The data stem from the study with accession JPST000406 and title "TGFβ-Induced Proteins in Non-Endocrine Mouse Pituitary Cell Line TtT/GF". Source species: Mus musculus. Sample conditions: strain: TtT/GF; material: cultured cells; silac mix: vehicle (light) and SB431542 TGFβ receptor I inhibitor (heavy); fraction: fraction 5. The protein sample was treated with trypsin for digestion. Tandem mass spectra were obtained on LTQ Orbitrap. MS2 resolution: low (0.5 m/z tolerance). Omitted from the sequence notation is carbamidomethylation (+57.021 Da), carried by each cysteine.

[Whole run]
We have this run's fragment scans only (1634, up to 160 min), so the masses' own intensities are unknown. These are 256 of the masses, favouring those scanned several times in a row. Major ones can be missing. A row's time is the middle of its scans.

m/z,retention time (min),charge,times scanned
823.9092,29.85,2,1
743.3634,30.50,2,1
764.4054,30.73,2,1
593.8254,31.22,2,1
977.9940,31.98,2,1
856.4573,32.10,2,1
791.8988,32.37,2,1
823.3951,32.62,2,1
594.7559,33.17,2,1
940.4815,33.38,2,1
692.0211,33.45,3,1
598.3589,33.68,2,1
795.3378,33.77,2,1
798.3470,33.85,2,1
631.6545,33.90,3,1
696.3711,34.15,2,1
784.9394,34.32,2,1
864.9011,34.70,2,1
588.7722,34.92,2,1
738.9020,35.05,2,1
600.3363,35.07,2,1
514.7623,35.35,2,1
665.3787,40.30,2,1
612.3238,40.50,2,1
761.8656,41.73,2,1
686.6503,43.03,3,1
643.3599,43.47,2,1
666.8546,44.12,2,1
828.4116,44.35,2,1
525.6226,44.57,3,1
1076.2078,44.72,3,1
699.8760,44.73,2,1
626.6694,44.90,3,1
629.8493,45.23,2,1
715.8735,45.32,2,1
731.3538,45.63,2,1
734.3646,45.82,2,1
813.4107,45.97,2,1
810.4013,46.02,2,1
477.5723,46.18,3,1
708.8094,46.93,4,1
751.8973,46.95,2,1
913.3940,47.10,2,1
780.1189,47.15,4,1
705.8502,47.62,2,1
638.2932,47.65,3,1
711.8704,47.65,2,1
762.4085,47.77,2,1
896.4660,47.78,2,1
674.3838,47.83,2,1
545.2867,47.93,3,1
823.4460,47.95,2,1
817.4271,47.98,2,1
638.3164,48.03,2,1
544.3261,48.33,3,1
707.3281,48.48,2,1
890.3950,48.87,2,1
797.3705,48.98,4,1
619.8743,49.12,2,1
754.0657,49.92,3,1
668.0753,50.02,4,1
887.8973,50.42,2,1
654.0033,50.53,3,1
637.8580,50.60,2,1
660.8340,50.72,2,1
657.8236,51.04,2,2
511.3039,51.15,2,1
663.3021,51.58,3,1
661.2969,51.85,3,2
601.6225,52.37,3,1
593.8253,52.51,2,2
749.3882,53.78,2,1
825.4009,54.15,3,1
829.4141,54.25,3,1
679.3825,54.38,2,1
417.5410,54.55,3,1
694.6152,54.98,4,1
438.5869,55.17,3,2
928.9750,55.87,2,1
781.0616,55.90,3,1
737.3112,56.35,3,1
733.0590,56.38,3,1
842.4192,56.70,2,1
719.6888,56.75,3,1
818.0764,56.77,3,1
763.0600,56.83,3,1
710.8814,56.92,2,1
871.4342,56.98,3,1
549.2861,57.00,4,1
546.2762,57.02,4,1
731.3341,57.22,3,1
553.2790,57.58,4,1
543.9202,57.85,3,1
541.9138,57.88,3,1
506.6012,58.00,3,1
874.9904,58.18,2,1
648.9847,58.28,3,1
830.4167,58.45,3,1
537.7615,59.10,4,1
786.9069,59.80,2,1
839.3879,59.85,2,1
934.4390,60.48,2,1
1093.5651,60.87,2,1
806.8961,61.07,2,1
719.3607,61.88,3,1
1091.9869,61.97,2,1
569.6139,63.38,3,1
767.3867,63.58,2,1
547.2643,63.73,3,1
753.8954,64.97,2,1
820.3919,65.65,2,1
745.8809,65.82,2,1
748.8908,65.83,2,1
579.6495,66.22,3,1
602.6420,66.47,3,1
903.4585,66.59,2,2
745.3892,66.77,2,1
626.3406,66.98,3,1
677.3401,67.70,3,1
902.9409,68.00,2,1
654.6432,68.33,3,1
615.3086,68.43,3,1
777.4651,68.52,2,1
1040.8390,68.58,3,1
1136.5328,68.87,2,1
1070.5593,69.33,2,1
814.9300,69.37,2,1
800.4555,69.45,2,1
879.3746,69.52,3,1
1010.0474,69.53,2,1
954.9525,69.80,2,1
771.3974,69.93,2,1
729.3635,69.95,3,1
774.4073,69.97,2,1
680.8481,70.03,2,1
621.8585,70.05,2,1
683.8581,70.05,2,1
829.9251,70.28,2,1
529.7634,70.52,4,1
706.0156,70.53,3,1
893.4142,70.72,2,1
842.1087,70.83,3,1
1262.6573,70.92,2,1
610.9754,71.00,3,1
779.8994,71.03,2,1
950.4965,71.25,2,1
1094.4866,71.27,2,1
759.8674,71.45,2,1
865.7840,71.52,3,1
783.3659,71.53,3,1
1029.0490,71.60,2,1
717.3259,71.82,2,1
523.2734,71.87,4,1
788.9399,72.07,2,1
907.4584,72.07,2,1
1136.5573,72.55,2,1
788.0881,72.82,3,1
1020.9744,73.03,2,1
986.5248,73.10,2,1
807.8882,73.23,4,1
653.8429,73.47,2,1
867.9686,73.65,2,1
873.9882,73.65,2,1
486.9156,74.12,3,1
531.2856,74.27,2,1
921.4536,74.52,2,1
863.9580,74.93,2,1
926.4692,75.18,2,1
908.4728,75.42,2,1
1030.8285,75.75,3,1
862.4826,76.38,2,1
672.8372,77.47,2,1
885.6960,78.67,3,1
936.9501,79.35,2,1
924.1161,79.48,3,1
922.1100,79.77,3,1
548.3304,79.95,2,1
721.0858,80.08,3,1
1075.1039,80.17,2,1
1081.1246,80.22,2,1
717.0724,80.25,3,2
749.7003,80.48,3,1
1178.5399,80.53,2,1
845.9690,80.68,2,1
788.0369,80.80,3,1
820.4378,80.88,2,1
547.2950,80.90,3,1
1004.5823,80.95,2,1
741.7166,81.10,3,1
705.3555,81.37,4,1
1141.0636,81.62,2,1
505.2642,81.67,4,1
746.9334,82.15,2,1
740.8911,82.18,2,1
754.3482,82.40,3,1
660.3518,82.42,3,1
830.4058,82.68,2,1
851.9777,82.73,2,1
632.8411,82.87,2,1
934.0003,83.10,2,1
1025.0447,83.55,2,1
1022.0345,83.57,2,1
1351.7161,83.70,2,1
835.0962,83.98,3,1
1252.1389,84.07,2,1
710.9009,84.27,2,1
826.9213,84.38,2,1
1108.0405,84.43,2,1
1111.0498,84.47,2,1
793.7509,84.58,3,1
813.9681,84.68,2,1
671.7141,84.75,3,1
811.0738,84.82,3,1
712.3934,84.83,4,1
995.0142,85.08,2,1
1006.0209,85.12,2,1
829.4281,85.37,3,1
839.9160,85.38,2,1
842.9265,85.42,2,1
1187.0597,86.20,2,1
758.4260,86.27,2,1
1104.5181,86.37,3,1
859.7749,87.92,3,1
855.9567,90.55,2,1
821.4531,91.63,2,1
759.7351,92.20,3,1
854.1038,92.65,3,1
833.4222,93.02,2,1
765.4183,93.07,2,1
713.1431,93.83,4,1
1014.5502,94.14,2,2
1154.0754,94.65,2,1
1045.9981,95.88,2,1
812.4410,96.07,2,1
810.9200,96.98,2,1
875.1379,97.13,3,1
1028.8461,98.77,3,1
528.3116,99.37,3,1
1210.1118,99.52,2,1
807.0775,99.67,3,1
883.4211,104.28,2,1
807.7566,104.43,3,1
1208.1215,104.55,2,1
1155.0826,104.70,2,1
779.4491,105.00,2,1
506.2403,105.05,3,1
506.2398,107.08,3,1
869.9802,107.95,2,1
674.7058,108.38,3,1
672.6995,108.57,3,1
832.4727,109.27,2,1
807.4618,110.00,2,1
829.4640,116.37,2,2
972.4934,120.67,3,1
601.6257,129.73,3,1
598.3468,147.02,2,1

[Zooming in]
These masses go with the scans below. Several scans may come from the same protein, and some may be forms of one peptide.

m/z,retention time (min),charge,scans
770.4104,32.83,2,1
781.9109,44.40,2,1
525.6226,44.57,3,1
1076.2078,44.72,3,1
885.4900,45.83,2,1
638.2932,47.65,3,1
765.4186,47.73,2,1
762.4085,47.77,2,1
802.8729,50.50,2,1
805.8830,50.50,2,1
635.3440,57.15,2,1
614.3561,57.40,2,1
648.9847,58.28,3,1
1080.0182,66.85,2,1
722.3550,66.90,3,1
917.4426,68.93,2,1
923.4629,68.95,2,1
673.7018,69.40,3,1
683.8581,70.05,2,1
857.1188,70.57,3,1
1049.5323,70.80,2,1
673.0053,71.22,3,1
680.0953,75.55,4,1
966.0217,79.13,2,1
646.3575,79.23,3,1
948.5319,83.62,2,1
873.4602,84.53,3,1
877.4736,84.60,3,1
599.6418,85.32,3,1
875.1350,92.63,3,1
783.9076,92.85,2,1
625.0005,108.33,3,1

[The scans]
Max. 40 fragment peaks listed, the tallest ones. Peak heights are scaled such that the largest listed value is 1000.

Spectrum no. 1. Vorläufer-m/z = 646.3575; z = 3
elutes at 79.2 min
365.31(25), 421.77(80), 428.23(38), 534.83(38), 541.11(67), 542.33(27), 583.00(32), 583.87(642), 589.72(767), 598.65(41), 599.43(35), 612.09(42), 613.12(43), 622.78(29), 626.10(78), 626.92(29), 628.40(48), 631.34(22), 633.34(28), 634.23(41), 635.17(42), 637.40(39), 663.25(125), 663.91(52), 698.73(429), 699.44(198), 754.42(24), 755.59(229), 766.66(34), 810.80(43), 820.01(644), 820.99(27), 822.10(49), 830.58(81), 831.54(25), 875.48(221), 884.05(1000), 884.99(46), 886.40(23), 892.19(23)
Peaks accounted for: 421.77 y7^2 | 534.83 y9^2 | 663.25 y11^2 | 698.73 y12^2 | 755.59 y13^2 | 820.01 y14^2 | 884.05 y15^2 | 589.72 y15^3 | 428.23 b4 | 541.11 b5 | 612.09 b6
Assignment: AVQEIAEQLLLENHPAR(+6)
Assignment confidence: 99%
Protein: Dystonin (Dst, Q91ZU6)

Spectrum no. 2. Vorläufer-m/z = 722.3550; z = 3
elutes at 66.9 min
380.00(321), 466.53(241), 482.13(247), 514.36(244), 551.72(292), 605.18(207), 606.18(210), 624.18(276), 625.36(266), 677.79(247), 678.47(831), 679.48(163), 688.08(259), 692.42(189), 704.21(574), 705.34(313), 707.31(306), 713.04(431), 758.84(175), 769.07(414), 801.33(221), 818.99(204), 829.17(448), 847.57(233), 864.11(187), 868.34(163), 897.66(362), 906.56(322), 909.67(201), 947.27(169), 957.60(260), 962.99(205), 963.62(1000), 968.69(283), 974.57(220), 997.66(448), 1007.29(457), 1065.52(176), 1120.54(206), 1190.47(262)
Peaks accounted for: 482.13 y4 | 829.17 y7 | 957.60 y8 | 1120.54 y9 | 868.34 y15^2 | 968.69 y17^2 | 605.18 b11^2 | 769.07 b14^2 | 906.56 b16^2 | 963.62 b17^2 | 1007.29 b18^2 | 551.72 y9-H2O^2 | 758.84 y13-H2O^2 | 514.36 b10-H2O^2 | 1190.47 b11-H2O
Assignment: QTTVSNSQQAYQEAFEISK(+6)
Assignment confidence: 90%
Protein: 14-3-3 protein beta/alpha (Ywhab, Q9CQV8)

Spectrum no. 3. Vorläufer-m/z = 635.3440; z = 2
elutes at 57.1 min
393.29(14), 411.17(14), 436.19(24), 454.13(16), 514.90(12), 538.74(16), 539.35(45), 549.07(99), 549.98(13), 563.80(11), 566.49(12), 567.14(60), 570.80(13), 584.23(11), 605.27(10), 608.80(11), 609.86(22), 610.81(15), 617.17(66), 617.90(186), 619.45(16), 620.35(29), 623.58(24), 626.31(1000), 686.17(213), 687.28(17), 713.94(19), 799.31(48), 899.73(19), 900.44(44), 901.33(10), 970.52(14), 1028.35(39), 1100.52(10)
Peaks accounted for: 539.35 y4 | 686.17 y5 | 799.31 y6 | 900.44 y7 | 1028.35 y8 | 567.14 b5-NH3 | 626.31 precursor-H2O^2 | 687.28 y5 13C | 901.33 y7 13C
Assignment: QLQTLFQEEK(+6)
Assignment confidence: 99%
Protein: UDP-glucose:glycoprotein glucosyltransferase 1 (Uggt1, Q6P5E4)

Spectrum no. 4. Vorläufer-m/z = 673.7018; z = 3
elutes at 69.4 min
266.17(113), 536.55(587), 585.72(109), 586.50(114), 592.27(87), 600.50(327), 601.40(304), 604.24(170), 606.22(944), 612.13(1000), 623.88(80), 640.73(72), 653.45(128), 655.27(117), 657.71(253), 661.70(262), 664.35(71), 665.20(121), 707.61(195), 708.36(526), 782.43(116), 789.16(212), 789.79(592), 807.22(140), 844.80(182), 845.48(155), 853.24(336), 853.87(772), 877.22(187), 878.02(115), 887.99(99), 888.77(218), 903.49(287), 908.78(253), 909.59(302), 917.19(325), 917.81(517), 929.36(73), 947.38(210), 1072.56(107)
Peaks accounted for: 266.17 y2 | 1072.56 y9 | 536.55 y9^2 | 657.71 y11^2 | 708.36 y12^2 | 789.79 y13^2 | 853.87 y14^2 | 917.81 y15^2 | 604.24 b5 | 947.38 b8 | 877.22 b15^2 | 592.27 y10-H2O^2 | 929.36 b8-H2O
Assignment: ALQQYTLEPSEK(+6)PFDLK(+6)
Assignment confidence: 99%
Protein: Coatomer subunit gamma-1 (Copg1, Q9QZE5)

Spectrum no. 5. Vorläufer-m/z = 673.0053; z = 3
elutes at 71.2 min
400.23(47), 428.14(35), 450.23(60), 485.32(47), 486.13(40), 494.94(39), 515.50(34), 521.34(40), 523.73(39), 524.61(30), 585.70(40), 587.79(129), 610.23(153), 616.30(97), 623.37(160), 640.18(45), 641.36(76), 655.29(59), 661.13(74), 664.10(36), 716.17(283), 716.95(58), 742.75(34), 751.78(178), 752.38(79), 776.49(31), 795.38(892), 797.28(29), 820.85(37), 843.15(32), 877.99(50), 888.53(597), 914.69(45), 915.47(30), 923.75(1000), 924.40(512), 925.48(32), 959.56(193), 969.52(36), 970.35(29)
Peaks accounted for: 587.79 y10^2 | 623.37 y11^2 | 716.17 y12^2 | 751.78 y13^2 | 795.38 y14^2 | 888.53 y15^2 | 923.75 y16^2 | 616.30 y16^3 | 959.56 y17^2 | 428.14 b4
Assignment: VAAWSAWAADQGDFEK(+6)PR(+6)
Assignment confidence: 99%
Protein: Epidermal growth factor receptor kinase substrate 8 (Eps8, Q08509)

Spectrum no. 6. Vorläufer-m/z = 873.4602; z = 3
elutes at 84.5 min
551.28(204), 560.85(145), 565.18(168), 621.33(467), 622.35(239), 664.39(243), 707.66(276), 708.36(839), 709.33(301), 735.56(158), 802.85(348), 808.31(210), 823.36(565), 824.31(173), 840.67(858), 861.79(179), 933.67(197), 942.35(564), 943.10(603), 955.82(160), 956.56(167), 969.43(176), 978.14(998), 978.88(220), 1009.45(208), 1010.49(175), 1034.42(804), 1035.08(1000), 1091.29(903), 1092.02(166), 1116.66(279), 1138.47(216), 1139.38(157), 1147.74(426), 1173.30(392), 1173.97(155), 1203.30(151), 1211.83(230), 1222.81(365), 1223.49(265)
Peaks accounted for: 621.33 y5 | 708.36 y6 | 823.36 y7 | 1009.45 y8 | 1138.47 y9 | 942.35 y15^2 | 978.14 y16^2 | 1034.42 y17^2 | 1091.29 y18^2 | 1147.74 y19^2 | 1211.83 y20^2 | 808.31 y20^3 | 840.67 y21^3 | 551.28 b5 | 664.39 b6 | 735.56 b7 | 955.82 b16^2 | 1116.66 b19^2 | 1173.30 b20^2 | 1222.81 b21^2 | 622.35 y5 13C | 709.33 y6 13C | 824.31 y7 13C | 1139.38 y9 13C
Assignment: VPQLLIAPFKEEDEWDSPHIVR
Assignment confidence: 99%
Protein: Prolyl 4-hydroxylase subunit alpha-2 (P4ha2, Q60716)

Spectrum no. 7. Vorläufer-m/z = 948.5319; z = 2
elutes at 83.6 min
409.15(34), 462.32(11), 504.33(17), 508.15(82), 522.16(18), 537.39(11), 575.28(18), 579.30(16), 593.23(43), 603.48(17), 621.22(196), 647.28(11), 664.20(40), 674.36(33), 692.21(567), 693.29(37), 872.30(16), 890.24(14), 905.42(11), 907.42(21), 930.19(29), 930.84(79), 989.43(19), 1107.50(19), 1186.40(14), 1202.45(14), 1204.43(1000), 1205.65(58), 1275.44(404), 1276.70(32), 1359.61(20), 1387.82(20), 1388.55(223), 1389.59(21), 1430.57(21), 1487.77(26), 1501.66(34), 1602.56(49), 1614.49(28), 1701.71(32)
Peaks accounted for: 907.42 y8 | 1204.43 y11 | 1275.44 y12 | 1388.55 y13 | 1487.77 y14 | 1701.71 y16 | 409.15 b4 | 508.15 b5 | 621.22 b6 | 692.21 b7 | 1359.61 b13 | 1430.57 b14 | 1501.66 b15 | 674.36 b7-H2O | 872.30 b9-H2O | 593.23 a6 | 664.20 a7 | 693.29 b7 13C | 1389.59 y13 13C
Assignment: GHVDVLAPTVQELAALEK(+6)
Assignment confidence: 99%
Protein: ATP-dependent RNA helicase DDX1 (Ddx1, Q91VR5)

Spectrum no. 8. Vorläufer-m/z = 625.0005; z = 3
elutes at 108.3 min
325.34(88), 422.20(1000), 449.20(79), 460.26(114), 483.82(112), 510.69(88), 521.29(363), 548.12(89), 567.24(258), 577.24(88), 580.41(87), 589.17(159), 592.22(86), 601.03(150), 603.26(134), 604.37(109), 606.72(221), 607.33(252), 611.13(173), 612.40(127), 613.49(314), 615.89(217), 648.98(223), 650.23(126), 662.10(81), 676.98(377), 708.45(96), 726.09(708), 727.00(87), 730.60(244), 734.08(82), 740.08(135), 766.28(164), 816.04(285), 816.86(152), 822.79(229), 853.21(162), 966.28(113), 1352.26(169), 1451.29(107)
Peaks accounted for: 422.20 y4 | 521.29 y5 | 650.23 y6 | 510.69 y9^2 | 567.24 y10^2 | 648.98 y11^2 | 449.20 b4 | 577.24 b5 | 740.08 b6 | 853.21 b7 | 966.28 b8 | 483.82 b8^2 | 548.12 b9^2 | 612.40 b10^2 | 676.98 b11^2 | 726.09 b12^2 | 603.26 b10-H2O^2
Assignment: TSFIQYLLEQEVPGSR(+6)
Assignment confidence: 99%
Protein: EH domain-containing protein 2 (Ehd2, Q8BH64)

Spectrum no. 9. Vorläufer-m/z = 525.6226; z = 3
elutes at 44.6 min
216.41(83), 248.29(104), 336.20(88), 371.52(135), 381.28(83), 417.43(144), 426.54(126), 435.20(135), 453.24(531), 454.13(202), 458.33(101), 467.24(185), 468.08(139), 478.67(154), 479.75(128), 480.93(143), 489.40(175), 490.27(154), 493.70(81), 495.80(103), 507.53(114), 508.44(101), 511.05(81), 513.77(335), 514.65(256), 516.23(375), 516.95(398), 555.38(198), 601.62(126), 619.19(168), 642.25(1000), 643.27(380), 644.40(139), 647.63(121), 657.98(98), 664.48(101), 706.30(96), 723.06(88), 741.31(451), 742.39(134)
Peaks accounted for: 555.38 y4 | 642.25 y5 | 741.31 y6 | 435.20 y7^2 | 478.67 y8^2 | 664.48 y11^2 | 248.29 b2 | 706.30 b6 | 467.24 b8^2 | 511.05 b9^2 | 647.63 b11^2 | 458.33 b8-H2O^2 | 643.27 y5 13C | 742.39 y6 13C
Assignment: LK(+6)ELESQVSCLEK(+6)
Assignment confidence: 99%
Protein: Ribosome-binding protein 1 (Rrbp1, Q99PL5)

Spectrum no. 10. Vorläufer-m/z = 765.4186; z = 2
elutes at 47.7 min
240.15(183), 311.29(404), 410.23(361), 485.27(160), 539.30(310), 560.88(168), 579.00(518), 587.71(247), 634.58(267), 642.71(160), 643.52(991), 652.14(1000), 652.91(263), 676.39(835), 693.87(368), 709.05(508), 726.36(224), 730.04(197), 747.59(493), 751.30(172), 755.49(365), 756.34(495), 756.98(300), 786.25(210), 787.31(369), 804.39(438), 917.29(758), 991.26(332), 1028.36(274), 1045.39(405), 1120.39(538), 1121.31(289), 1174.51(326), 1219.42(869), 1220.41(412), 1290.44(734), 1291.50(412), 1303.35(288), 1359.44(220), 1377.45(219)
Peaks accounted for: 240.15 y2 | 311.29 y3 | 410.23 y4 | 539.30 y5 | 676.39 y6 | 804.39 y7 | 917.29 y8 | 1045.39 y9 | 1174.51 y10 | 587.71 y10^2 | 1303.35 y11 | 652.14 y11^2 | 709.05 y12^2 | 485.27 b4 | 726.36 b6 | 991.26 b8 | 1120.39 b9 | 560.88 b9^2 | 1219.42 b10 | 1290.44 b11 | 1377.45 b12 | 786.25 y7-H2O | 1028.36 y9-NH3 | 1359.44 b12-H2O | 756.34 precursor-H2O^2 | 1121.31 b9 13C | 1220.41 b10 13C | 1291.50 b11 13C
Assignment: LLEEQLQHEVASK(+6)
Assignment confidence: 99%
Protein: Kinectin 1 (Ktn1, F8VQC7)

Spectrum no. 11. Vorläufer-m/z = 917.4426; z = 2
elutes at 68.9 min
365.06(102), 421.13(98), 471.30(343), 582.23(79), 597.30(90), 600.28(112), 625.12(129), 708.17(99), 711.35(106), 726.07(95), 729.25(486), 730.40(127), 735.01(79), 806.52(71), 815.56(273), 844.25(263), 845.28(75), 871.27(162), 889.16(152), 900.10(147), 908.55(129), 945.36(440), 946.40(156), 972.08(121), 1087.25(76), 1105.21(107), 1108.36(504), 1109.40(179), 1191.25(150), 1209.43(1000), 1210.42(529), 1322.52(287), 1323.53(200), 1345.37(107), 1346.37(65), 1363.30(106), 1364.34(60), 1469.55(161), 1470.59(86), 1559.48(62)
Peaks accounted for: 471.30 y4 | 600.28 y5 | 729.25 y6 | 844.25 y7 | 945.36 y8 | 1108.36 y9 | 1209.43 y10 | 1322.52 y11 | 1469.55 y12 | 815.56 y13^2 | 365.06 b3 | 625.12 b5 | 726.07 b6 | 889.16 b7 | 1105.21 b9 | 1363.30 b11 | 1559.48 b13 | 582.23 y5-H2O | 806.52 y13-H2O^2 | 708.17 b6-H2O | 871.27 b7-H2O | 1087.25 b9-H2O | 1345.37 b11-H2O | 908.55 precursor-H2O^2 | 730.40 y6 13C | 845.28 y7 13C | 946.40 y8 13C | 1109.40 y9 13C | 1210.42 y10 13C | 1323.53 y11 13C | 1364.34 b11 13C | 1470.59 y12 13C
Assignment: GFCFITYTDEEPVKK
Assignment confidence: 99%
Protein: Heterogeneous nuclear ribonucleoprotein D-like (Hnrnpdl, Q9Z130)

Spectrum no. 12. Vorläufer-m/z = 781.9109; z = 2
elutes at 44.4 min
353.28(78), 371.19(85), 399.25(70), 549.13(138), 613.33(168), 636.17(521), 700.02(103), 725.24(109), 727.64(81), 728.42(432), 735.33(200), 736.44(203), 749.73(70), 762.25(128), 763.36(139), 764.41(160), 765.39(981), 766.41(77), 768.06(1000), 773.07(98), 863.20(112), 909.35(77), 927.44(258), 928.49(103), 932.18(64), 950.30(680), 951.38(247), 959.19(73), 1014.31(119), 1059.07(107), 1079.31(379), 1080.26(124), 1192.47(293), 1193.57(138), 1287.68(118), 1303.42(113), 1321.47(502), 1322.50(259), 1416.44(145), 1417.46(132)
Peaks accounted for: 549.13 y4 | 636.17 y5 | 735.33 y6 | 863.20 y7 | 950.30 y8 | 1079.31 y9 | 1192.47 y10 | 1321.47 y11 | 725.24 y12^2 | 371.19 b3 | 613.33 b5 | 927.44 b8 | 1014.31 b9 | 1287.68 b11 | 1416.44 b12 | 932.18 y8-H2O | 1303.42 y11-H2O | 353.28 b3-H2O | 909.35 b8-H2O | 700.02 b6 or b12-H2O^2 | 773.07 precursor-H2O^2 | 928.49 b8 13C | 951.38 y8 13C | 1080.26 y9 13C | 1193.57 y10 13C | 1322.50 y11 13C | 1417.46 b12 13C
Assignment: LKELESQVSCLEK
Assignment confidence: 99%
Protein: Ribosome-binding protein 1 (Rrbp1, Q99PL5)

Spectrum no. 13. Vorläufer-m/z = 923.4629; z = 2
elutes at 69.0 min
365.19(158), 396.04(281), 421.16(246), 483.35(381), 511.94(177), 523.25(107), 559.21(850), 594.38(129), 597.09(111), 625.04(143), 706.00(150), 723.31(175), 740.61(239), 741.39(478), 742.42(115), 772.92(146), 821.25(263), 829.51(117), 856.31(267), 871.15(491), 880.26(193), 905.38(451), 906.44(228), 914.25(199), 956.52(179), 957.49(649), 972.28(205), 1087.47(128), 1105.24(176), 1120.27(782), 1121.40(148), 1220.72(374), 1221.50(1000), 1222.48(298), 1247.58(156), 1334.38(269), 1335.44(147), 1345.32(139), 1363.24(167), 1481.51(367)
Against scan 11, this peptide measures about 12.04 Da heavier. Recurring here: scan 11's b3, b5, b9 and b11. Shifted by that mass: that scan's y4 to 483.35, y7 to 856.31, y8 to 957.49, y9 to 1120.27, y10 to 1221.50.
Peaks accounted for: 483.35 y4 | 856.31 y7 | 957.49 y8 | 1120.27 y9 | 1221.50 y10 | 1334.38 y11 | 1481.51 y12 | 821.25 y13^2 | 365.19 b3 | 511.94 b4 | 625.04 b5 | 1105.24 b9 | 1363.24 b11 | 723.31 y6-H2O | 871.15 b7-H2O | 972.28 b8-H2O | 1345.32 b11-H2O | 597.09 a5 | 741.39 y6 or y12^2 | 914.25 precursor-H2O^2 | 1121.40 y9 13C | 1222.48 y10 13C | 1335.44 y11 13C
Assignment: GFCFITYTDEEPVK(+6)K(+6)
Assignment confidence: 99%
Protein: Heterogeneous nuclear ribonucleoprotein D-like (Hnrnpdl, Q9Z130)

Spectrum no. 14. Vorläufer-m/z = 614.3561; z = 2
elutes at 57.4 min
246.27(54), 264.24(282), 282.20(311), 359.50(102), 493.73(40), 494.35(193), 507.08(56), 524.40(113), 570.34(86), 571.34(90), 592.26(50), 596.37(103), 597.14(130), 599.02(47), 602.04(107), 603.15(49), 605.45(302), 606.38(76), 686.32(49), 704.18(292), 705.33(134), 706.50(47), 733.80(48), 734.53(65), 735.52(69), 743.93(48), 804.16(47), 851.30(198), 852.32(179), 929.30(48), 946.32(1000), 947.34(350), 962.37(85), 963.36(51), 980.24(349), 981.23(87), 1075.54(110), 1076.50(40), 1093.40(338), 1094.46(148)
Peaks accounted for: 282.20 y2 | 494.35 y4 | 704.18 y6 | 851.30 y7 | 980.24 y8 | 1093.40 y9 | 524.40 b4 | 734.53 b6 | 946.32 b8 | 1075.54 b9 | 686.32 y6-H2O | 962.37 y8-H2O | 507.08 b4-NH3 | 929.30 b8-NH3 | 605.45 precursor-H2O^2 | 705.33 y6 13C | 947.34 b8 13C | 981.23 y8 13C | 1094.46 y9 13C
Assignment: K(+6)IEFPLPDEK(+6)
Assignment confidence: 99%
Protein: 26S proteasome regulatory subunit 4 (Psmc1, P62192)

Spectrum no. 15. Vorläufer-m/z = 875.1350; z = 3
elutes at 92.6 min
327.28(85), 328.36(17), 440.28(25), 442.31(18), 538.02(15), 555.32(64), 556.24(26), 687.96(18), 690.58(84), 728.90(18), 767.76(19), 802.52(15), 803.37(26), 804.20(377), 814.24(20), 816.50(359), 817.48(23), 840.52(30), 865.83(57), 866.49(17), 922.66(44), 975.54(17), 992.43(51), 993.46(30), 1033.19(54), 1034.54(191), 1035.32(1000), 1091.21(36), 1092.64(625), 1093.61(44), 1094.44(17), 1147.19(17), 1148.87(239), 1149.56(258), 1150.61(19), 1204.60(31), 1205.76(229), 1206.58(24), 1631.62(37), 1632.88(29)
Peaks accounted for: 1631.62 y17 | 816.50 y17^2 | 865.83 y18^2 | 922.66 y19^2 | 1035.32 y21^2 | 690.58 y21^3 | 1092.64 y22^2 | 1149.56 y23^2 | 804.20 y24^3 | 327.28 b3 | 440.28 b4 | 555.32 b5 | 992.43 b9 | 1205.76 y11 or y24^2 | 556.24 b5 13C | 993.46 b9 13C
Assignment: NVLLDPQLVPGGGASEMAVAHALTEK(+6)
Assignment confidence: 90%
Protein: T-complex protein 1 subunit gamma (Cct3, P80318)

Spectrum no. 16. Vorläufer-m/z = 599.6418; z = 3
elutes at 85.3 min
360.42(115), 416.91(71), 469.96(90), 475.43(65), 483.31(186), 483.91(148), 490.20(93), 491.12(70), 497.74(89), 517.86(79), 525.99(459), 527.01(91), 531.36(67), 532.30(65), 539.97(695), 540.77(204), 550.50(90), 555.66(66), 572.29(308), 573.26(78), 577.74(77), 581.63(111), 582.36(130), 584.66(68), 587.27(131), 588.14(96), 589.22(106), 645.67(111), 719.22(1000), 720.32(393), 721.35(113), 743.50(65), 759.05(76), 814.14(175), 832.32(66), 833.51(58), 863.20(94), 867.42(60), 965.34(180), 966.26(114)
Peaks accounted for: 572.29 y4 | 719.22 y5 | 832.32 y6 | 416.91 y6^2 | 645.67 y10^2 | 814.14 y13^2 | 965.34 b9 | 483.31 b9^2 | 539.97 b10^2 | 589.22 b6-H2O | 490.20 y7^2 or b5-H2O | 573.26 y4 13C | 720.32 y5 13C | 966.26 b9 13C
Assignment: VAEAHVPNFIFDEFR(+6)
Assignment confidence: 85%
Protein: WASH complex subunit 5 (Washc5, Q8C2E7)

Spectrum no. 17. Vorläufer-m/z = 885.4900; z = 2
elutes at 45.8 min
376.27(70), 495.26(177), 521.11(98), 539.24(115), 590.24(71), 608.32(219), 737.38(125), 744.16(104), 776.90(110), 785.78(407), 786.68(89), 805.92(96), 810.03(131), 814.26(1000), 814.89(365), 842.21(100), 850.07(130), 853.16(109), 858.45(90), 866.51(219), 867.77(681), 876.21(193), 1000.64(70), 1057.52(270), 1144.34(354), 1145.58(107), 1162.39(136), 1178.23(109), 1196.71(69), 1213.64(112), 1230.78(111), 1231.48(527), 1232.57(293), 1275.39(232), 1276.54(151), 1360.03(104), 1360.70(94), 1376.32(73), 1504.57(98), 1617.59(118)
Peaks accounted for: 495.26 y4 | 608.32 y5 | 737.38 y6 | 866.51 y7 | 1000.64 y8 | 1057.52 y9 | 1144.34 y10 | 1231.48 y11 | 1360.70 y12 | 785.78 y14^2 | 814.26 y15^2 | 850.07 y16^2 | 539.24 b6 | 1162.39 b12 | 1275.39 b13 | 1376.32 b14 | 1504.57 b15 | 1617.59 b16 | 376.27 y3-H2O | 590.24 y5-H2O | 1213.64 y11-H2O | 776.90 y14-H2O^2 | 521.11 b6-H2O | 876.21 precursor-H2O^2 | 1232.57 y11 13C | 1276.54 b13 13C
Assignment: AAGPLESSGK(+6)EEITQLK(+6)
Assignment confidence: 99%
Protein: Ribosome-binding protein 1 (Rrbp1, Q99PL5)

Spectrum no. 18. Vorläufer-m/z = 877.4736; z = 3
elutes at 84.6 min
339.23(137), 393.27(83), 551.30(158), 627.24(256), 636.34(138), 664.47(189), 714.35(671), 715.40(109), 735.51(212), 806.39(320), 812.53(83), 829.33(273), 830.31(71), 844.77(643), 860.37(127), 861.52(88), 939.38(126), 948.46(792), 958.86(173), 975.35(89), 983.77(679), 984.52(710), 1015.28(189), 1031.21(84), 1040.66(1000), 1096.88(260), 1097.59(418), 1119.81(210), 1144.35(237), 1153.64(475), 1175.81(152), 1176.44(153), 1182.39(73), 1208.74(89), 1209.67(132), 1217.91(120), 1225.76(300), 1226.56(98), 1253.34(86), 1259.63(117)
Against scan 6, this peptide measures about 12.04 Da heavier. The peaks in common include that scan's b5 and b6. Moved by the same mass, divided by the ion's charge: that scan's y15^2 to 948.46, y16^2 to 983.77, y17^2 to 1040.66, y18^2 to 1096.88, y19^2 to 1153.64.
Peaks accounted for: 393.27 y3 | 627.24 y5 | 714.35 y6 | 829.33 y7 | 1015.28 y8 | 1144.35 y9 | 1259.63 y10 | 948.46 y15^2 | 983.77 y16^2 | 1040.66 y17^2 | 1096.88 y18^2 | 1153.64 y19^2 | 1217.91 y20^2 | 844.77 y21^3 | 551.30 b5 | 664.47 b6 | 958.86 b16^2 | 1119.81 b19^2 | 1176.44 b20^2 | 1225.76 b21^2 | 939.38 y15-H2O^2 | 1208.74 y20-H2O^2 | 636.34 a6 | 715.40 y6 13C | 830.31 y7 13C
Assignment: VPQLLIAPFK(+6)EEDEWDSPHIVR(+6)
Assignment confidence: 99%
Protein: Prolyl 4-hydroxylase subunit alpha-2 (P4ha2, Q60716)

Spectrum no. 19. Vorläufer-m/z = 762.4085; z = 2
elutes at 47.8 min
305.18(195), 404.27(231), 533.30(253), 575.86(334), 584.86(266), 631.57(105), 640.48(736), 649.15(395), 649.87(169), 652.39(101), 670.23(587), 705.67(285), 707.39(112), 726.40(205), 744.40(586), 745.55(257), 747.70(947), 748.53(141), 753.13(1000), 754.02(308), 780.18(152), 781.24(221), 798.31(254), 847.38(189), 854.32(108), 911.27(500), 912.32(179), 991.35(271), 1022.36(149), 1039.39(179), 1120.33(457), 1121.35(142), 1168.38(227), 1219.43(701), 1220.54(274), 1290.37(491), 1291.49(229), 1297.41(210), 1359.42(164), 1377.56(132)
Relative to scan 10, this peptide measures about 6.02 Da lighter. Recurring here: scan 10's b6, b8, b9, b10, b11 and b12. Moved by the same mass: that scan's y3 to 305.18, y4 to 404.27, y5 to 533.30, y6 to 670.23, y7 to 798.31.
Peaks accounted for: 305.18 y3 | 404.27 y4 | 533.30 y5 | 670.23 y6 | 798.31 y7 | 911.27 y8 | 1039.39 y9 | 1168.38 y10 | 584.86 y10^2 | 1297.41 y11 | 649.15 y11^2 | 705.67 y12^2 | 726.40 b6 | 854.32 b7 | 991.35 b8 | 1120.33 b9 | 1219.43 b10 | 1290.37 b11 | 1377.56 b12 | 780.18 y7-H2O | 781.24 y7-NH3 | 1022.36 y9-NH3 | 575.86 y10-H2O^2 | 1359.42 b12-H2O | 753.13 precursor-H2O^2 | 912.32 y8 13C | 1121.35 b9 13C | 1220.54 b10 13C | 1291.49 b11 13C
Assignment: LLEEQLQHEVASK
Assignment confidence: 99%
Protein: Kinectin 1 (Ktn1, F8VQC7)

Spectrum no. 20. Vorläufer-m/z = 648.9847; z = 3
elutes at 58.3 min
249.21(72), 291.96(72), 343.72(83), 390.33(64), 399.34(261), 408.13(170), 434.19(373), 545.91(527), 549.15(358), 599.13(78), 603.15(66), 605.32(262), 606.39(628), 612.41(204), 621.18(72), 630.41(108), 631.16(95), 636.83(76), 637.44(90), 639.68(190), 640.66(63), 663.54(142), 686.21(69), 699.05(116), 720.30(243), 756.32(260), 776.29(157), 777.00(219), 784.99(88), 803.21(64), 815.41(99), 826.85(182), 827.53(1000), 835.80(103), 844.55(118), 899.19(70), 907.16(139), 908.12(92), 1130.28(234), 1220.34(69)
Peaks accounted for: 434.19 y4 | 549.15 y5 | 686.21 y6 | 343.72 y6^2 | 815.41 y7 | 408.13 y7^2 | 606.39 y10^2 | 663.54 y11^2 | 720.30 y12^2 | 777.00 y13^2 | 827.53 y14^2 | 907.16 y15^2 | 605.32 y15^3 | 291.96 b2 | 1130.28 b9 | 630.41 b10^2 | 699.05 b11^2 | 756.32 b12^2 | 784.99 b13^2 | 621.18 b10-H2O^2
Assignment: MCTLIDK(+6)FDEHDGPVR(+6)
Assignment confidence: 99%
Protein: Coatomer subunit alpha (Copa, Q8CIE6)

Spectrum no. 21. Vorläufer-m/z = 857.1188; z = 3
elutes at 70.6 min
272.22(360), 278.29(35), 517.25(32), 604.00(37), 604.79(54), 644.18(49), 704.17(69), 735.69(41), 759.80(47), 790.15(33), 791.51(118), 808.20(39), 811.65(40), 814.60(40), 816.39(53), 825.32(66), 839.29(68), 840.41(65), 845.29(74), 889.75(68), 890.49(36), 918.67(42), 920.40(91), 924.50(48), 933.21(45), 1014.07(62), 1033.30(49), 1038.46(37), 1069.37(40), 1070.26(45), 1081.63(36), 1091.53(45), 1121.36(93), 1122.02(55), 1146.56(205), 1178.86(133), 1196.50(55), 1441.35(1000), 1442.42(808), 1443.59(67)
Peaks accounted for: 278.29 y2 | 791.51 y7 | 920.40 y8 | 1033.30 y9 | 517.25 y9^2 | 1196.50 y10 | 1121.36 y21^2 | 1178.86 y22^2 | 816.39 b8 | 825.32 b16^2 | 889.75 b17^2 | 1038.46 b20^2 | 1146.56 b22^2 | 759.80 b15-H2O^2 | 924.50 b18-H2O^2
Assignment: VIDPVTGK(+6)PCAGTAYLESPLSEPR(+6)
Assignment confidence: 90%
Protein: Small ribosomal subunit protein uS17m (Mrps17, Q9CQE3)

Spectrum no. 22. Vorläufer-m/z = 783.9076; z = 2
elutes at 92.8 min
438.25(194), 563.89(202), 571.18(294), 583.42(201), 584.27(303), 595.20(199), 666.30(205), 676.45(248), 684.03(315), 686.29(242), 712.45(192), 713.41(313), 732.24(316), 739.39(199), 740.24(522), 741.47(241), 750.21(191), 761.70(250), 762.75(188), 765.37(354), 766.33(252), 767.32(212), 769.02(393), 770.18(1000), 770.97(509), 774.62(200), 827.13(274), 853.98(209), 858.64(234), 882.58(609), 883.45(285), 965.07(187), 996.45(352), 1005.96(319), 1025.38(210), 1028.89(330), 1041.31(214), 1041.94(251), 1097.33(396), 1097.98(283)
Peaks accounted for: 584.27 y4 | 713.41 y5 | 770.18 y6 | 996.45 y8 | 571.18 b5 | 1097.33 b10 | 666.30 b6-H2O
Assignment: ASILWLIGENCER(+6)
Assignment confidence: 99%
Protein: AP-3 complex subunit beta-1 (Ap3b1, Q9Z1T1)

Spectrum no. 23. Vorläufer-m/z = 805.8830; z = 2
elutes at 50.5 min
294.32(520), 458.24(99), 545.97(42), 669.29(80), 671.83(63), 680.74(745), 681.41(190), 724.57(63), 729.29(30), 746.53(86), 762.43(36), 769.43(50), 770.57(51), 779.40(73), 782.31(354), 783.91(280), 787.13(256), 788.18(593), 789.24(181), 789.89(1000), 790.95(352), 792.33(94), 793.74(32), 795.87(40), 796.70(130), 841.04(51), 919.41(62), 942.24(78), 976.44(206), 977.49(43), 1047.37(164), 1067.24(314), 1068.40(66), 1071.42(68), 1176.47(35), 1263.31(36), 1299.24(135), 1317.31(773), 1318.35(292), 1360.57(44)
Peaks accounted for: 294.32 y2 | 669.29 y5 | 919.41 y7 | 976.44 y8 | 1047.37 y9 | 1176.47 y10 | 1360.57 y12 | 680.74 y12^2 | 724.57 y13^2 | 942.24 b9 | 1071.42 b10 | 1317.31 b12 | 671.83 y12-H2O^2 | 545.97 b5-H2O | 787.13 b8-H2O | 796.70 precursor-H2O^2 | 977.49 y8 13C | 1318.35 b12 13C
Assignment: YSPSEAGLHEMDIR(+6)
Assignment confidence: 99%
Protein: Filamin-A (Flna, Q8BTM8)

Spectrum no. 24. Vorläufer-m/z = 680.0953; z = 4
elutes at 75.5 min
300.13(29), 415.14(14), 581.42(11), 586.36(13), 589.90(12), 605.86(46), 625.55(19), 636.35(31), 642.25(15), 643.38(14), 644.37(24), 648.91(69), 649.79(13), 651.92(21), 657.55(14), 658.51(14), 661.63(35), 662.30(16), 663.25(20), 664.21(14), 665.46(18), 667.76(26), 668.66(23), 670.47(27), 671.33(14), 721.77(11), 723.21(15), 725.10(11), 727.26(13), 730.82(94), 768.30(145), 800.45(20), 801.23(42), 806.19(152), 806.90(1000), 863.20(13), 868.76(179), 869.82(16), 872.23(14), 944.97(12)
Peaks accounted for: 730.82 y17^3 | 768.30 y18^3 | 806.90 y19^3 | 868.76 y20^3 | 300.13 b2 | 663.25 y10-H2O^2
Assignment: IWDLNMENR(+6)PVETYQVHEYLR(+6)
Assignment confidence: 99%
Protein: Serine/threonine-protein phosphatase 2A 55 kDa regulatory subunit B alpha isoform (Ppp2r2a, Q6P1F6)

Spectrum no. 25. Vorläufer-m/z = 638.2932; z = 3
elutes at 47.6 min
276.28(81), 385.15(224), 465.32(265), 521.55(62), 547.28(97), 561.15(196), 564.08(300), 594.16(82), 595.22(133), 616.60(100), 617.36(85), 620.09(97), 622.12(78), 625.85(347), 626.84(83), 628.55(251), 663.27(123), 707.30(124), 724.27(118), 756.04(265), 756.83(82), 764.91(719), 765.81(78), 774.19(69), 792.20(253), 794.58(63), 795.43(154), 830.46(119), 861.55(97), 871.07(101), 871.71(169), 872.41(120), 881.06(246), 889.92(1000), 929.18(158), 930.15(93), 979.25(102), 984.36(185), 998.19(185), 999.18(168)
Peaks accounted for: 385.15 y3 | 663.27 y5 | 792.20 y6 | 465.32 y7^2 | 521.55 y8^2 | 861.55 y13^2 | 889.92 y14^2 | 724.27 b6 | 984.36 b8 | 561.15 b9^2 | 625.85 b10^2 | 764.91 b12^2 | 830.46 b13^2 | 774.19 y6-H2O | 595.22 b5 or y9^2 | 707.30 b11^2 or b6-NH3 | 881.06 b14^2 or y14-H2O^2
Assignment: K(+6)GDQCEFLHEYDMTK(+6)
Assignment confidence: 99%
Protein: Cleavage and polyadenylation specificity factor subunit 4 (Cpsf4, Q8BQZ5)

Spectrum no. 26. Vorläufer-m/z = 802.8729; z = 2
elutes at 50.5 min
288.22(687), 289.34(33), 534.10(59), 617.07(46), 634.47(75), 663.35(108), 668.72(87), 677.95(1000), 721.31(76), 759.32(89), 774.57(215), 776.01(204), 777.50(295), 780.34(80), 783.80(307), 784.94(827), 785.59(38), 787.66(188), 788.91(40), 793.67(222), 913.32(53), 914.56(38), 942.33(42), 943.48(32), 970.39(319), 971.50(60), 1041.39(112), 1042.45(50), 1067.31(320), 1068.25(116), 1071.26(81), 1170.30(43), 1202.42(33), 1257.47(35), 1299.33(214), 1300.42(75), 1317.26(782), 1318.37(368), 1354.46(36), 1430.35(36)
Relative to scan 23, the neutral mass is about 6.02 Da lighter. The peaks in common include scan 23's b9, b10 and b12. Moved by the same mass: that scan's y2 to 288.22, y5 to 663.35, y7 to 913.32, y8 to 970.39, y9 to 1041.39.
Peaks accounted for: 288.22 y2 | 534.10 y4 | 663.35 y5 | 913.32 y7 | 970.39 y8 | 1041.39 y9 | 1170.30 y10 | 1257.47 y11 | 1354.46 y12 | 677.95 y12^2 | 721.31 y13^2 | 942.33 b9 | 1071.26 b10 | 1202.42 b11 | 1317.26 b12 | 1430.35 b13 | 668.72 y12-H2O^2 | 617.07 b6-H2O | 1299.33 b12-H2O | 793.67 precursor-H2O^2 | 943.48 b9 13C | 971.50 y8 13C | 1042.45 y9 13C | 1300.42 b12-H2O 13C | 1318.37 b12 13C
Assignment: YSPSEAGLHEMDIR
Assignment confidence: 99%
Protein: Filamin-A (Flna, Q8BTM8)

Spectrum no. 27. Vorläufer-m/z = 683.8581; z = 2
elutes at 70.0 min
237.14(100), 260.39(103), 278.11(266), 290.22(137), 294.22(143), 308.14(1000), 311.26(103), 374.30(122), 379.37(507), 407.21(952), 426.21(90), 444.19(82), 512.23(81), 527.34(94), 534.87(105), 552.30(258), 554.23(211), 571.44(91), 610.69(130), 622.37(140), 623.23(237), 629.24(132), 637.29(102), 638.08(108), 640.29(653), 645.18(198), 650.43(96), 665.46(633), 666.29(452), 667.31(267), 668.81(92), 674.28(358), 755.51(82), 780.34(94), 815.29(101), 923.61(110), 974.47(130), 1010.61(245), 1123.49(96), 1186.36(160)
Peaks accounted for: 552.30 y4 | 623.23 y5 | 923.61 y8 | 1010.61 y9 | 1123.49 y10 | 444.19 b4 | 815.29 b8 | 426.21 b4-H2O | 527.34 b5-H2O
Assignment: GWLSTQAAELER(+6)
Assignment confidence: 85%
Protein: Nestin (Nes, Q6P5H2)

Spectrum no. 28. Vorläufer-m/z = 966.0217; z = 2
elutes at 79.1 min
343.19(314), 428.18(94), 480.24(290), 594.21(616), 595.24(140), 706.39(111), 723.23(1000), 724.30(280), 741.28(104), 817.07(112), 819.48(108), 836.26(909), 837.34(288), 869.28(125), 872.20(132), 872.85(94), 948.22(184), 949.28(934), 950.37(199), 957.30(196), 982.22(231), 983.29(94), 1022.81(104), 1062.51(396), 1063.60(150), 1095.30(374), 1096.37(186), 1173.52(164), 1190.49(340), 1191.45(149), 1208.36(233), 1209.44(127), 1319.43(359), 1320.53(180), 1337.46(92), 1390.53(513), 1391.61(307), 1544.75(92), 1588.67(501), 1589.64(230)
Peaks accounted for: 343.19 y3 | 480.24 y4 | 594.21 y5 | 723.23 y6 | 836.26 y7 | 949.28 y8 | 1062.51 y9 | 1190.49 y10 | 1319.43 y11 | 1390.53 y12 | 817.07 y14^2 | 428.18 b4 | 741.28 b7 | 869.28 b8 | 982.22 b9 | 1095.30 b10 | 1208.36 b11 | 1337.46 b12 | 1588.67 b14 | 1173.52 y10-NH3 | 837.34 y7 13C | 950.37 y8 13C | 983.29 b9 13C | 1063.60 y9 13C | 1096.37 b10 13C | 1209.44 b11 13C | 1391.61 y12 13C | 1589.64 b14 13C
Assignment: AVQEIAEQLLLENHPAR
Assignment confidence: 99%
Protein: Dystonin (Dst, Q91ZU6)

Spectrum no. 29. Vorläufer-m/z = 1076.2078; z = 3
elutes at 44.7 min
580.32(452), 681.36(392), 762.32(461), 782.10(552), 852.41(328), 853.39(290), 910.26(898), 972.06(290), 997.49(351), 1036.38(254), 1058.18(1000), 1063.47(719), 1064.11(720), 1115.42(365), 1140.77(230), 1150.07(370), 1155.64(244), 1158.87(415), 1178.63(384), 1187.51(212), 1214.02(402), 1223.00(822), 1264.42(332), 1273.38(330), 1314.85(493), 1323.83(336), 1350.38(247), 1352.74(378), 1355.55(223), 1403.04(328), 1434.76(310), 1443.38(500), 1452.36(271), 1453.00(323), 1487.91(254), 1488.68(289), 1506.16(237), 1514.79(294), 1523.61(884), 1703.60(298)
Peaks accounted for: 580.32 y6 | 681.36 y7 | 782.10 y8 | 910.26 y10 | 997.49 y11 | 1155.64 y13 | 1355.55 y15 | 762.32 y17^2 | 1350.38 y27^2 | 1703.60 b15 | 852.41 b15^2 | 972.06 b18^2 | 1036.38 b19^2 | 1115.42 b21^2 | 1158.87 b22^2 | 1223.00 b24^2 | 1273.38 b25^2 | 1323.83 b26^2 | 1352.74 b27^2 | 1403.04 b28^2 | 1453.00 b29^2 | 1488.68 b30^2 | 1150.07 b22-H2O^2 | 1514.79 b31-H2O^2 | 1187.51 b23^2 or y24^2 | 1523.61 y17 or b31^2
Assignment: TAQIIVNNEHPQQETPAAEASSGATTGTVAAR(+6)
Assignment confidence: 90%
Protein: EGF-containing fibulin-like extracellular matrix protein 1 (Efemp1, Q8BPB5)

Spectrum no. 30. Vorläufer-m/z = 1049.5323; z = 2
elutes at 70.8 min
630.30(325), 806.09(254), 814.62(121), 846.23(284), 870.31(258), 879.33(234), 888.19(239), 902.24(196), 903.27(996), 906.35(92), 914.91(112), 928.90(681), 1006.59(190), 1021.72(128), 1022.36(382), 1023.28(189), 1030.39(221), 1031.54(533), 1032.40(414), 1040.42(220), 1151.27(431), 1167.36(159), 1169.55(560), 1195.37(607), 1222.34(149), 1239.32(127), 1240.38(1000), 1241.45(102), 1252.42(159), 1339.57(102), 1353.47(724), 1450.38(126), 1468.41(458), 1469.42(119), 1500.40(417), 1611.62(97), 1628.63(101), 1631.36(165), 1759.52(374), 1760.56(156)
Peaks accounted for: 630.30 y5 | 846.23 y7 | 903.27 y8 | 1169.55 y10 | 1240.38 y11 | 1353.47 y12 | 1500.40 y13 | 1628.63 y14 | 814.62 y14^2 | 879.33 y15^2 | 928.90 y16^2 | 1195.37 b10 | 1252.42 b11 | 1339.57 b12 | 1468.41 b13 | 1631.36 b14 | 1759.52 b15 | 1222.34 y11-H2O | 1611.62 y14-NH3 | 870.31 y15-H2O^2 | 1450.38 b13-H2O | 1030.39 a9 | 1167.36 a10 | 1241.45 y11 13C | 1469.42 b13 13C | 1760.56 b15 13C
Assignment: LQVEQFLAEHGSEYQSVK(+6)
Assignment confidence: 99%
Protein: Procollagen-lysine,2-oxoglutarate 5-dioxygenase 1 (Plod1, Q9R0E2)

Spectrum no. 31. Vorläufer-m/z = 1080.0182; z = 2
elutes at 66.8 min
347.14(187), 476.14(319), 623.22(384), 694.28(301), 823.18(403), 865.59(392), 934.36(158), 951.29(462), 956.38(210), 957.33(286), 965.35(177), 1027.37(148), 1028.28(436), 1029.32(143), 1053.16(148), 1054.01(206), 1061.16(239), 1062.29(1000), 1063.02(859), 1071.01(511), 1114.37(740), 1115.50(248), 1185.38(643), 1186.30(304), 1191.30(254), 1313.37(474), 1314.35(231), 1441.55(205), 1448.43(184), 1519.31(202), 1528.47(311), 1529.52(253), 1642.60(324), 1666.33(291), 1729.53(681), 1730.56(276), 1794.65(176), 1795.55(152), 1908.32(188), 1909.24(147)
Compared with scan 2, the neutral mass is about 6.02 Da lighter. Moved by the same mass, divided by the ion's charge: scan 2's y4 to 476.14, y7 to 823.18, y8 to 951.29, y9 to 1114.37, y15^2 to 865.59.
Peaks accounted for: 347.14 y3 | 476.14 y4 | 623.22 y5 | 694.28 y6 | 823.18 y7 | 951.29 y8 | 1114.37 y9 | 1185.38 y10 | 1313.37 y11 | 1441.55 y12 | 1528.47 y13 | 1642.60 y14 | 1729.53 y15 | 865.59 y15^2 | 965.35 y17^2 | 934.36 y8-NH3 | 957.33 b9-NH3 | 1027.37 b10-H2O | 1028.28 b10-NH3 | 1191.30 b11-NH3 | 1448.43 b13-NH3 | 1794.65 b16-H2O | 956.38 y17-H2O^2 or b9-H2O | 1071.01 precursor-H2O^2 | 1029.32 b10-NH3 13C | 1115.50 y9 13C | 1186.30 y10 13C | 1314.35 y11 13C | 1529.52 y13 13C | 1730.56 y15 13C | 1795.55 b16-H2O 13C
Assignment: QTTVSNSQQAYQEAFEISK
Assignment confidence: 99%
Protein: 14-3-3 protein beta/alpha (Ywhab, Q9CQV8)

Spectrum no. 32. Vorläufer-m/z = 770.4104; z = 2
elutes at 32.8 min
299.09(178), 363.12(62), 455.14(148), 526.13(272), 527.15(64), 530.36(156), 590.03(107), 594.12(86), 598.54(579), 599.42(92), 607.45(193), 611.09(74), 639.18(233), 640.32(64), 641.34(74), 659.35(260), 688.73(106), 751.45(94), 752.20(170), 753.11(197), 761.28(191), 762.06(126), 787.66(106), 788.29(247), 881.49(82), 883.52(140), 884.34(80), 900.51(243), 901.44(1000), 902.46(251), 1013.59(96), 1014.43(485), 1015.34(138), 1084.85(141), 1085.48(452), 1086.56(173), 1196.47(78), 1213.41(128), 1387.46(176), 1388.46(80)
Peaks accounted for: 530.36 y4 | 659.35 y5 | 788.29 y6 | 901.44 y7 | 1014.43 y8 | 1085.48 y9 | 1213.41 y10 | 607.45 y10^2 | 688.73 y11^2 | 455.14 b3 | 526.13 b4 | 639.18 b5 | 752.20 b6 | 881.49 b7 | 1387.46 b11 | 641.34 y5-H2O | 1196.47 y10-NH3 | 598.54 y10-H2O^2 | 299.09 a2 | 611.09 a5 | 761.28 precursor-H2O^2 | 527.15 b4 13C | 640.32 b5 13C | 902.46 y7 13C | 1015.34 y8 13C | 1086.56 y9 13C | 1388.46 b11 13C
Assignment: YYQAILEENK(+6)EK(+6)
Assignment confidence: 99%
Protein: Tubulin--tyrosine ligase-like protein 12 (Ttll12, Q3UDE2)

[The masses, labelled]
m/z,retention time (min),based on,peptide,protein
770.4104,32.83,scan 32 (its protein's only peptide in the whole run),YYQAILEENK(+6)EK(+6),Ttll12 (rests on one peptide)
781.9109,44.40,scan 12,LKELESQVSCLEK,Rrbp1
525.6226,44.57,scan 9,LK(+6)ELESQVSCLEK(+6),Rrbp1
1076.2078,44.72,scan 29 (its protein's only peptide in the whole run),TAQIIVNNEHPQQETPAAEASSGATTGTVAAR(+6),Efemp1 (rests on one peptide)
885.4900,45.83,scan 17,AAGPLESSGK(+6)EEITQLK(+6),Rrbp1
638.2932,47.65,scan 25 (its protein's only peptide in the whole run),K(+6)GDQCEFLHEYDMTK(+6),Cpsf4 (rests on one peptide)
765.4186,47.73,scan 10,LLEEQLQHEVASK(+6),Ktn1
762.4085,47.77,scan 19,LLEEQLQHEVASK,Ktn1
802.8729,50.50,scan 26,YSPSEAGLHEMDIR,Flna
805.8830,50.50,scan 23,YSPSEAGLHEMDIR(+6),Flna
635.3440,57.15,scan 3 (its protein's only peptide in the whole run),QLQTLFQEEK(+6),Uggt1 (rests on one peptide)
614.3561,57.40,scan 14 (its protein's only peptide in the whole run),K(+6)IEFPLPDEK(+6),Psmc1 (rests on one peptide)
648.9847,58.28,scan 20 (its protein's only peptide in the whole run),MCTLIDK(+6)FDEHDGPVR(+6),Copa (rests on one peptide)
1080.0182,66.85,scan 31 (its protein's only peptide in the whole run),QTTVSNSQQAYQEAFEISK,Ywhab (rests on one peptide)
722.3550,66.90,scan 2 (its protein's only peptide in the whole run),QTTVSNSQQAYQEAFEISK(+6),Ywhab (rests on one peptide)
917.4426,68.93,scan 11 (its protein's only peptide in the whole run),GFCFITYTDEEPVKK,Hnrnpdl (rests on one peptide)
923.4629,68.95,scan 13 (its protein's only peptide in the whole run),GFCFITYTDEEPVK(+6)K(+6),Hnrnpdl (rests on one peptide)
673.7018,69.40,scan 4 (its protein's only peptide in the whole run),ALQQYTLEPSEK(+6)PFDLK(+6),Copg1 (rests on one peptide)
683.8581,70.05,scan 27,GWLSTQAAELER(+6),Nes
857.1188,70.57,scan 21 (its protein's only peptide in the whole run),VIDPVTGK(+6)PCAGTAYLESPLSEPR(+6),Mrps17 (rests on one peptide)
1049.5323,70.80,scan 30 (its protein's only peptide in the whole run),LQVEQFLAEHGSEYQSVK(+6),Plod1 (rests on one peptide)
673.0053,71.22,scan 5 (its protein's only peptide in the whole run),VAAWSAWAADQGDFEK(+6)PR(+6),Eps8 (rests on one peptide)
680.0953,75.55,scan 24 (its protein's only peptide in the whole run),IWDLNMENR(+6)PVETYQVHEYLR(+6),Ppp2r2a (rests on one peptide)
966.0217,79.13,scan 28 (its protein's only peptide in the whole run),AVQEIAEQLLLENHPAR,Dst (rests on one peptide)
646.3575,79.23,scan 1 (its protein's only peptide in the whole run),AVQEIAEQLLLENHPAR(+6),Dst (rests on one peptide)
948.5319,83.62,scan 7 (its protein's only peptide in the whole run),GHVDVLAPTVQELAALEK(+6),Ddx1 (rests on one peptide)
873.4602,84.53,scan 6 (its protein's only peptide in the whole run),VPQLLIAPFKEEDEWDSPHIVR,P4ha2 (rests on one peptide)
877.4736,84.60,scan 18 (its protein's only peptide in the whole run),VPQLLIAPFK(+6)EEDEWDSPHIVR(+6),P4ha2 (rests on one peptide)
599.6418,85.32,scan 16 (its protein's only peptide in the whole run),VAEAHVPNFIFDEFR(+6),Washc5 (rests on one peptide)
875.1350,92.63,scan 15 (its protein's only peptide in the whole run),NVLLDPQLVPGGGASEMAVAHALTEK(+6),Cct3 (rests on one peptide)
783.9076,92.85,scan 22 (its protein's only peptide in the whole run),ASILWLIGENCER(+6),Ap3b1 (rests on one peptide)
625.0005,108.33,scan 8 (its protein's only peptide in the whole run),TSFIQYLLEQEVPGSR(+6),Ehd2 (rests on one peptide)

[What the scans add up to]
- Scans 9, 12 and 17: 2 peptides of Ribosome-binding protein 1 (Rrbp1, Q99PL5). These scans cover residues 1189-1201 and 1529-1545 of its 1605 residues.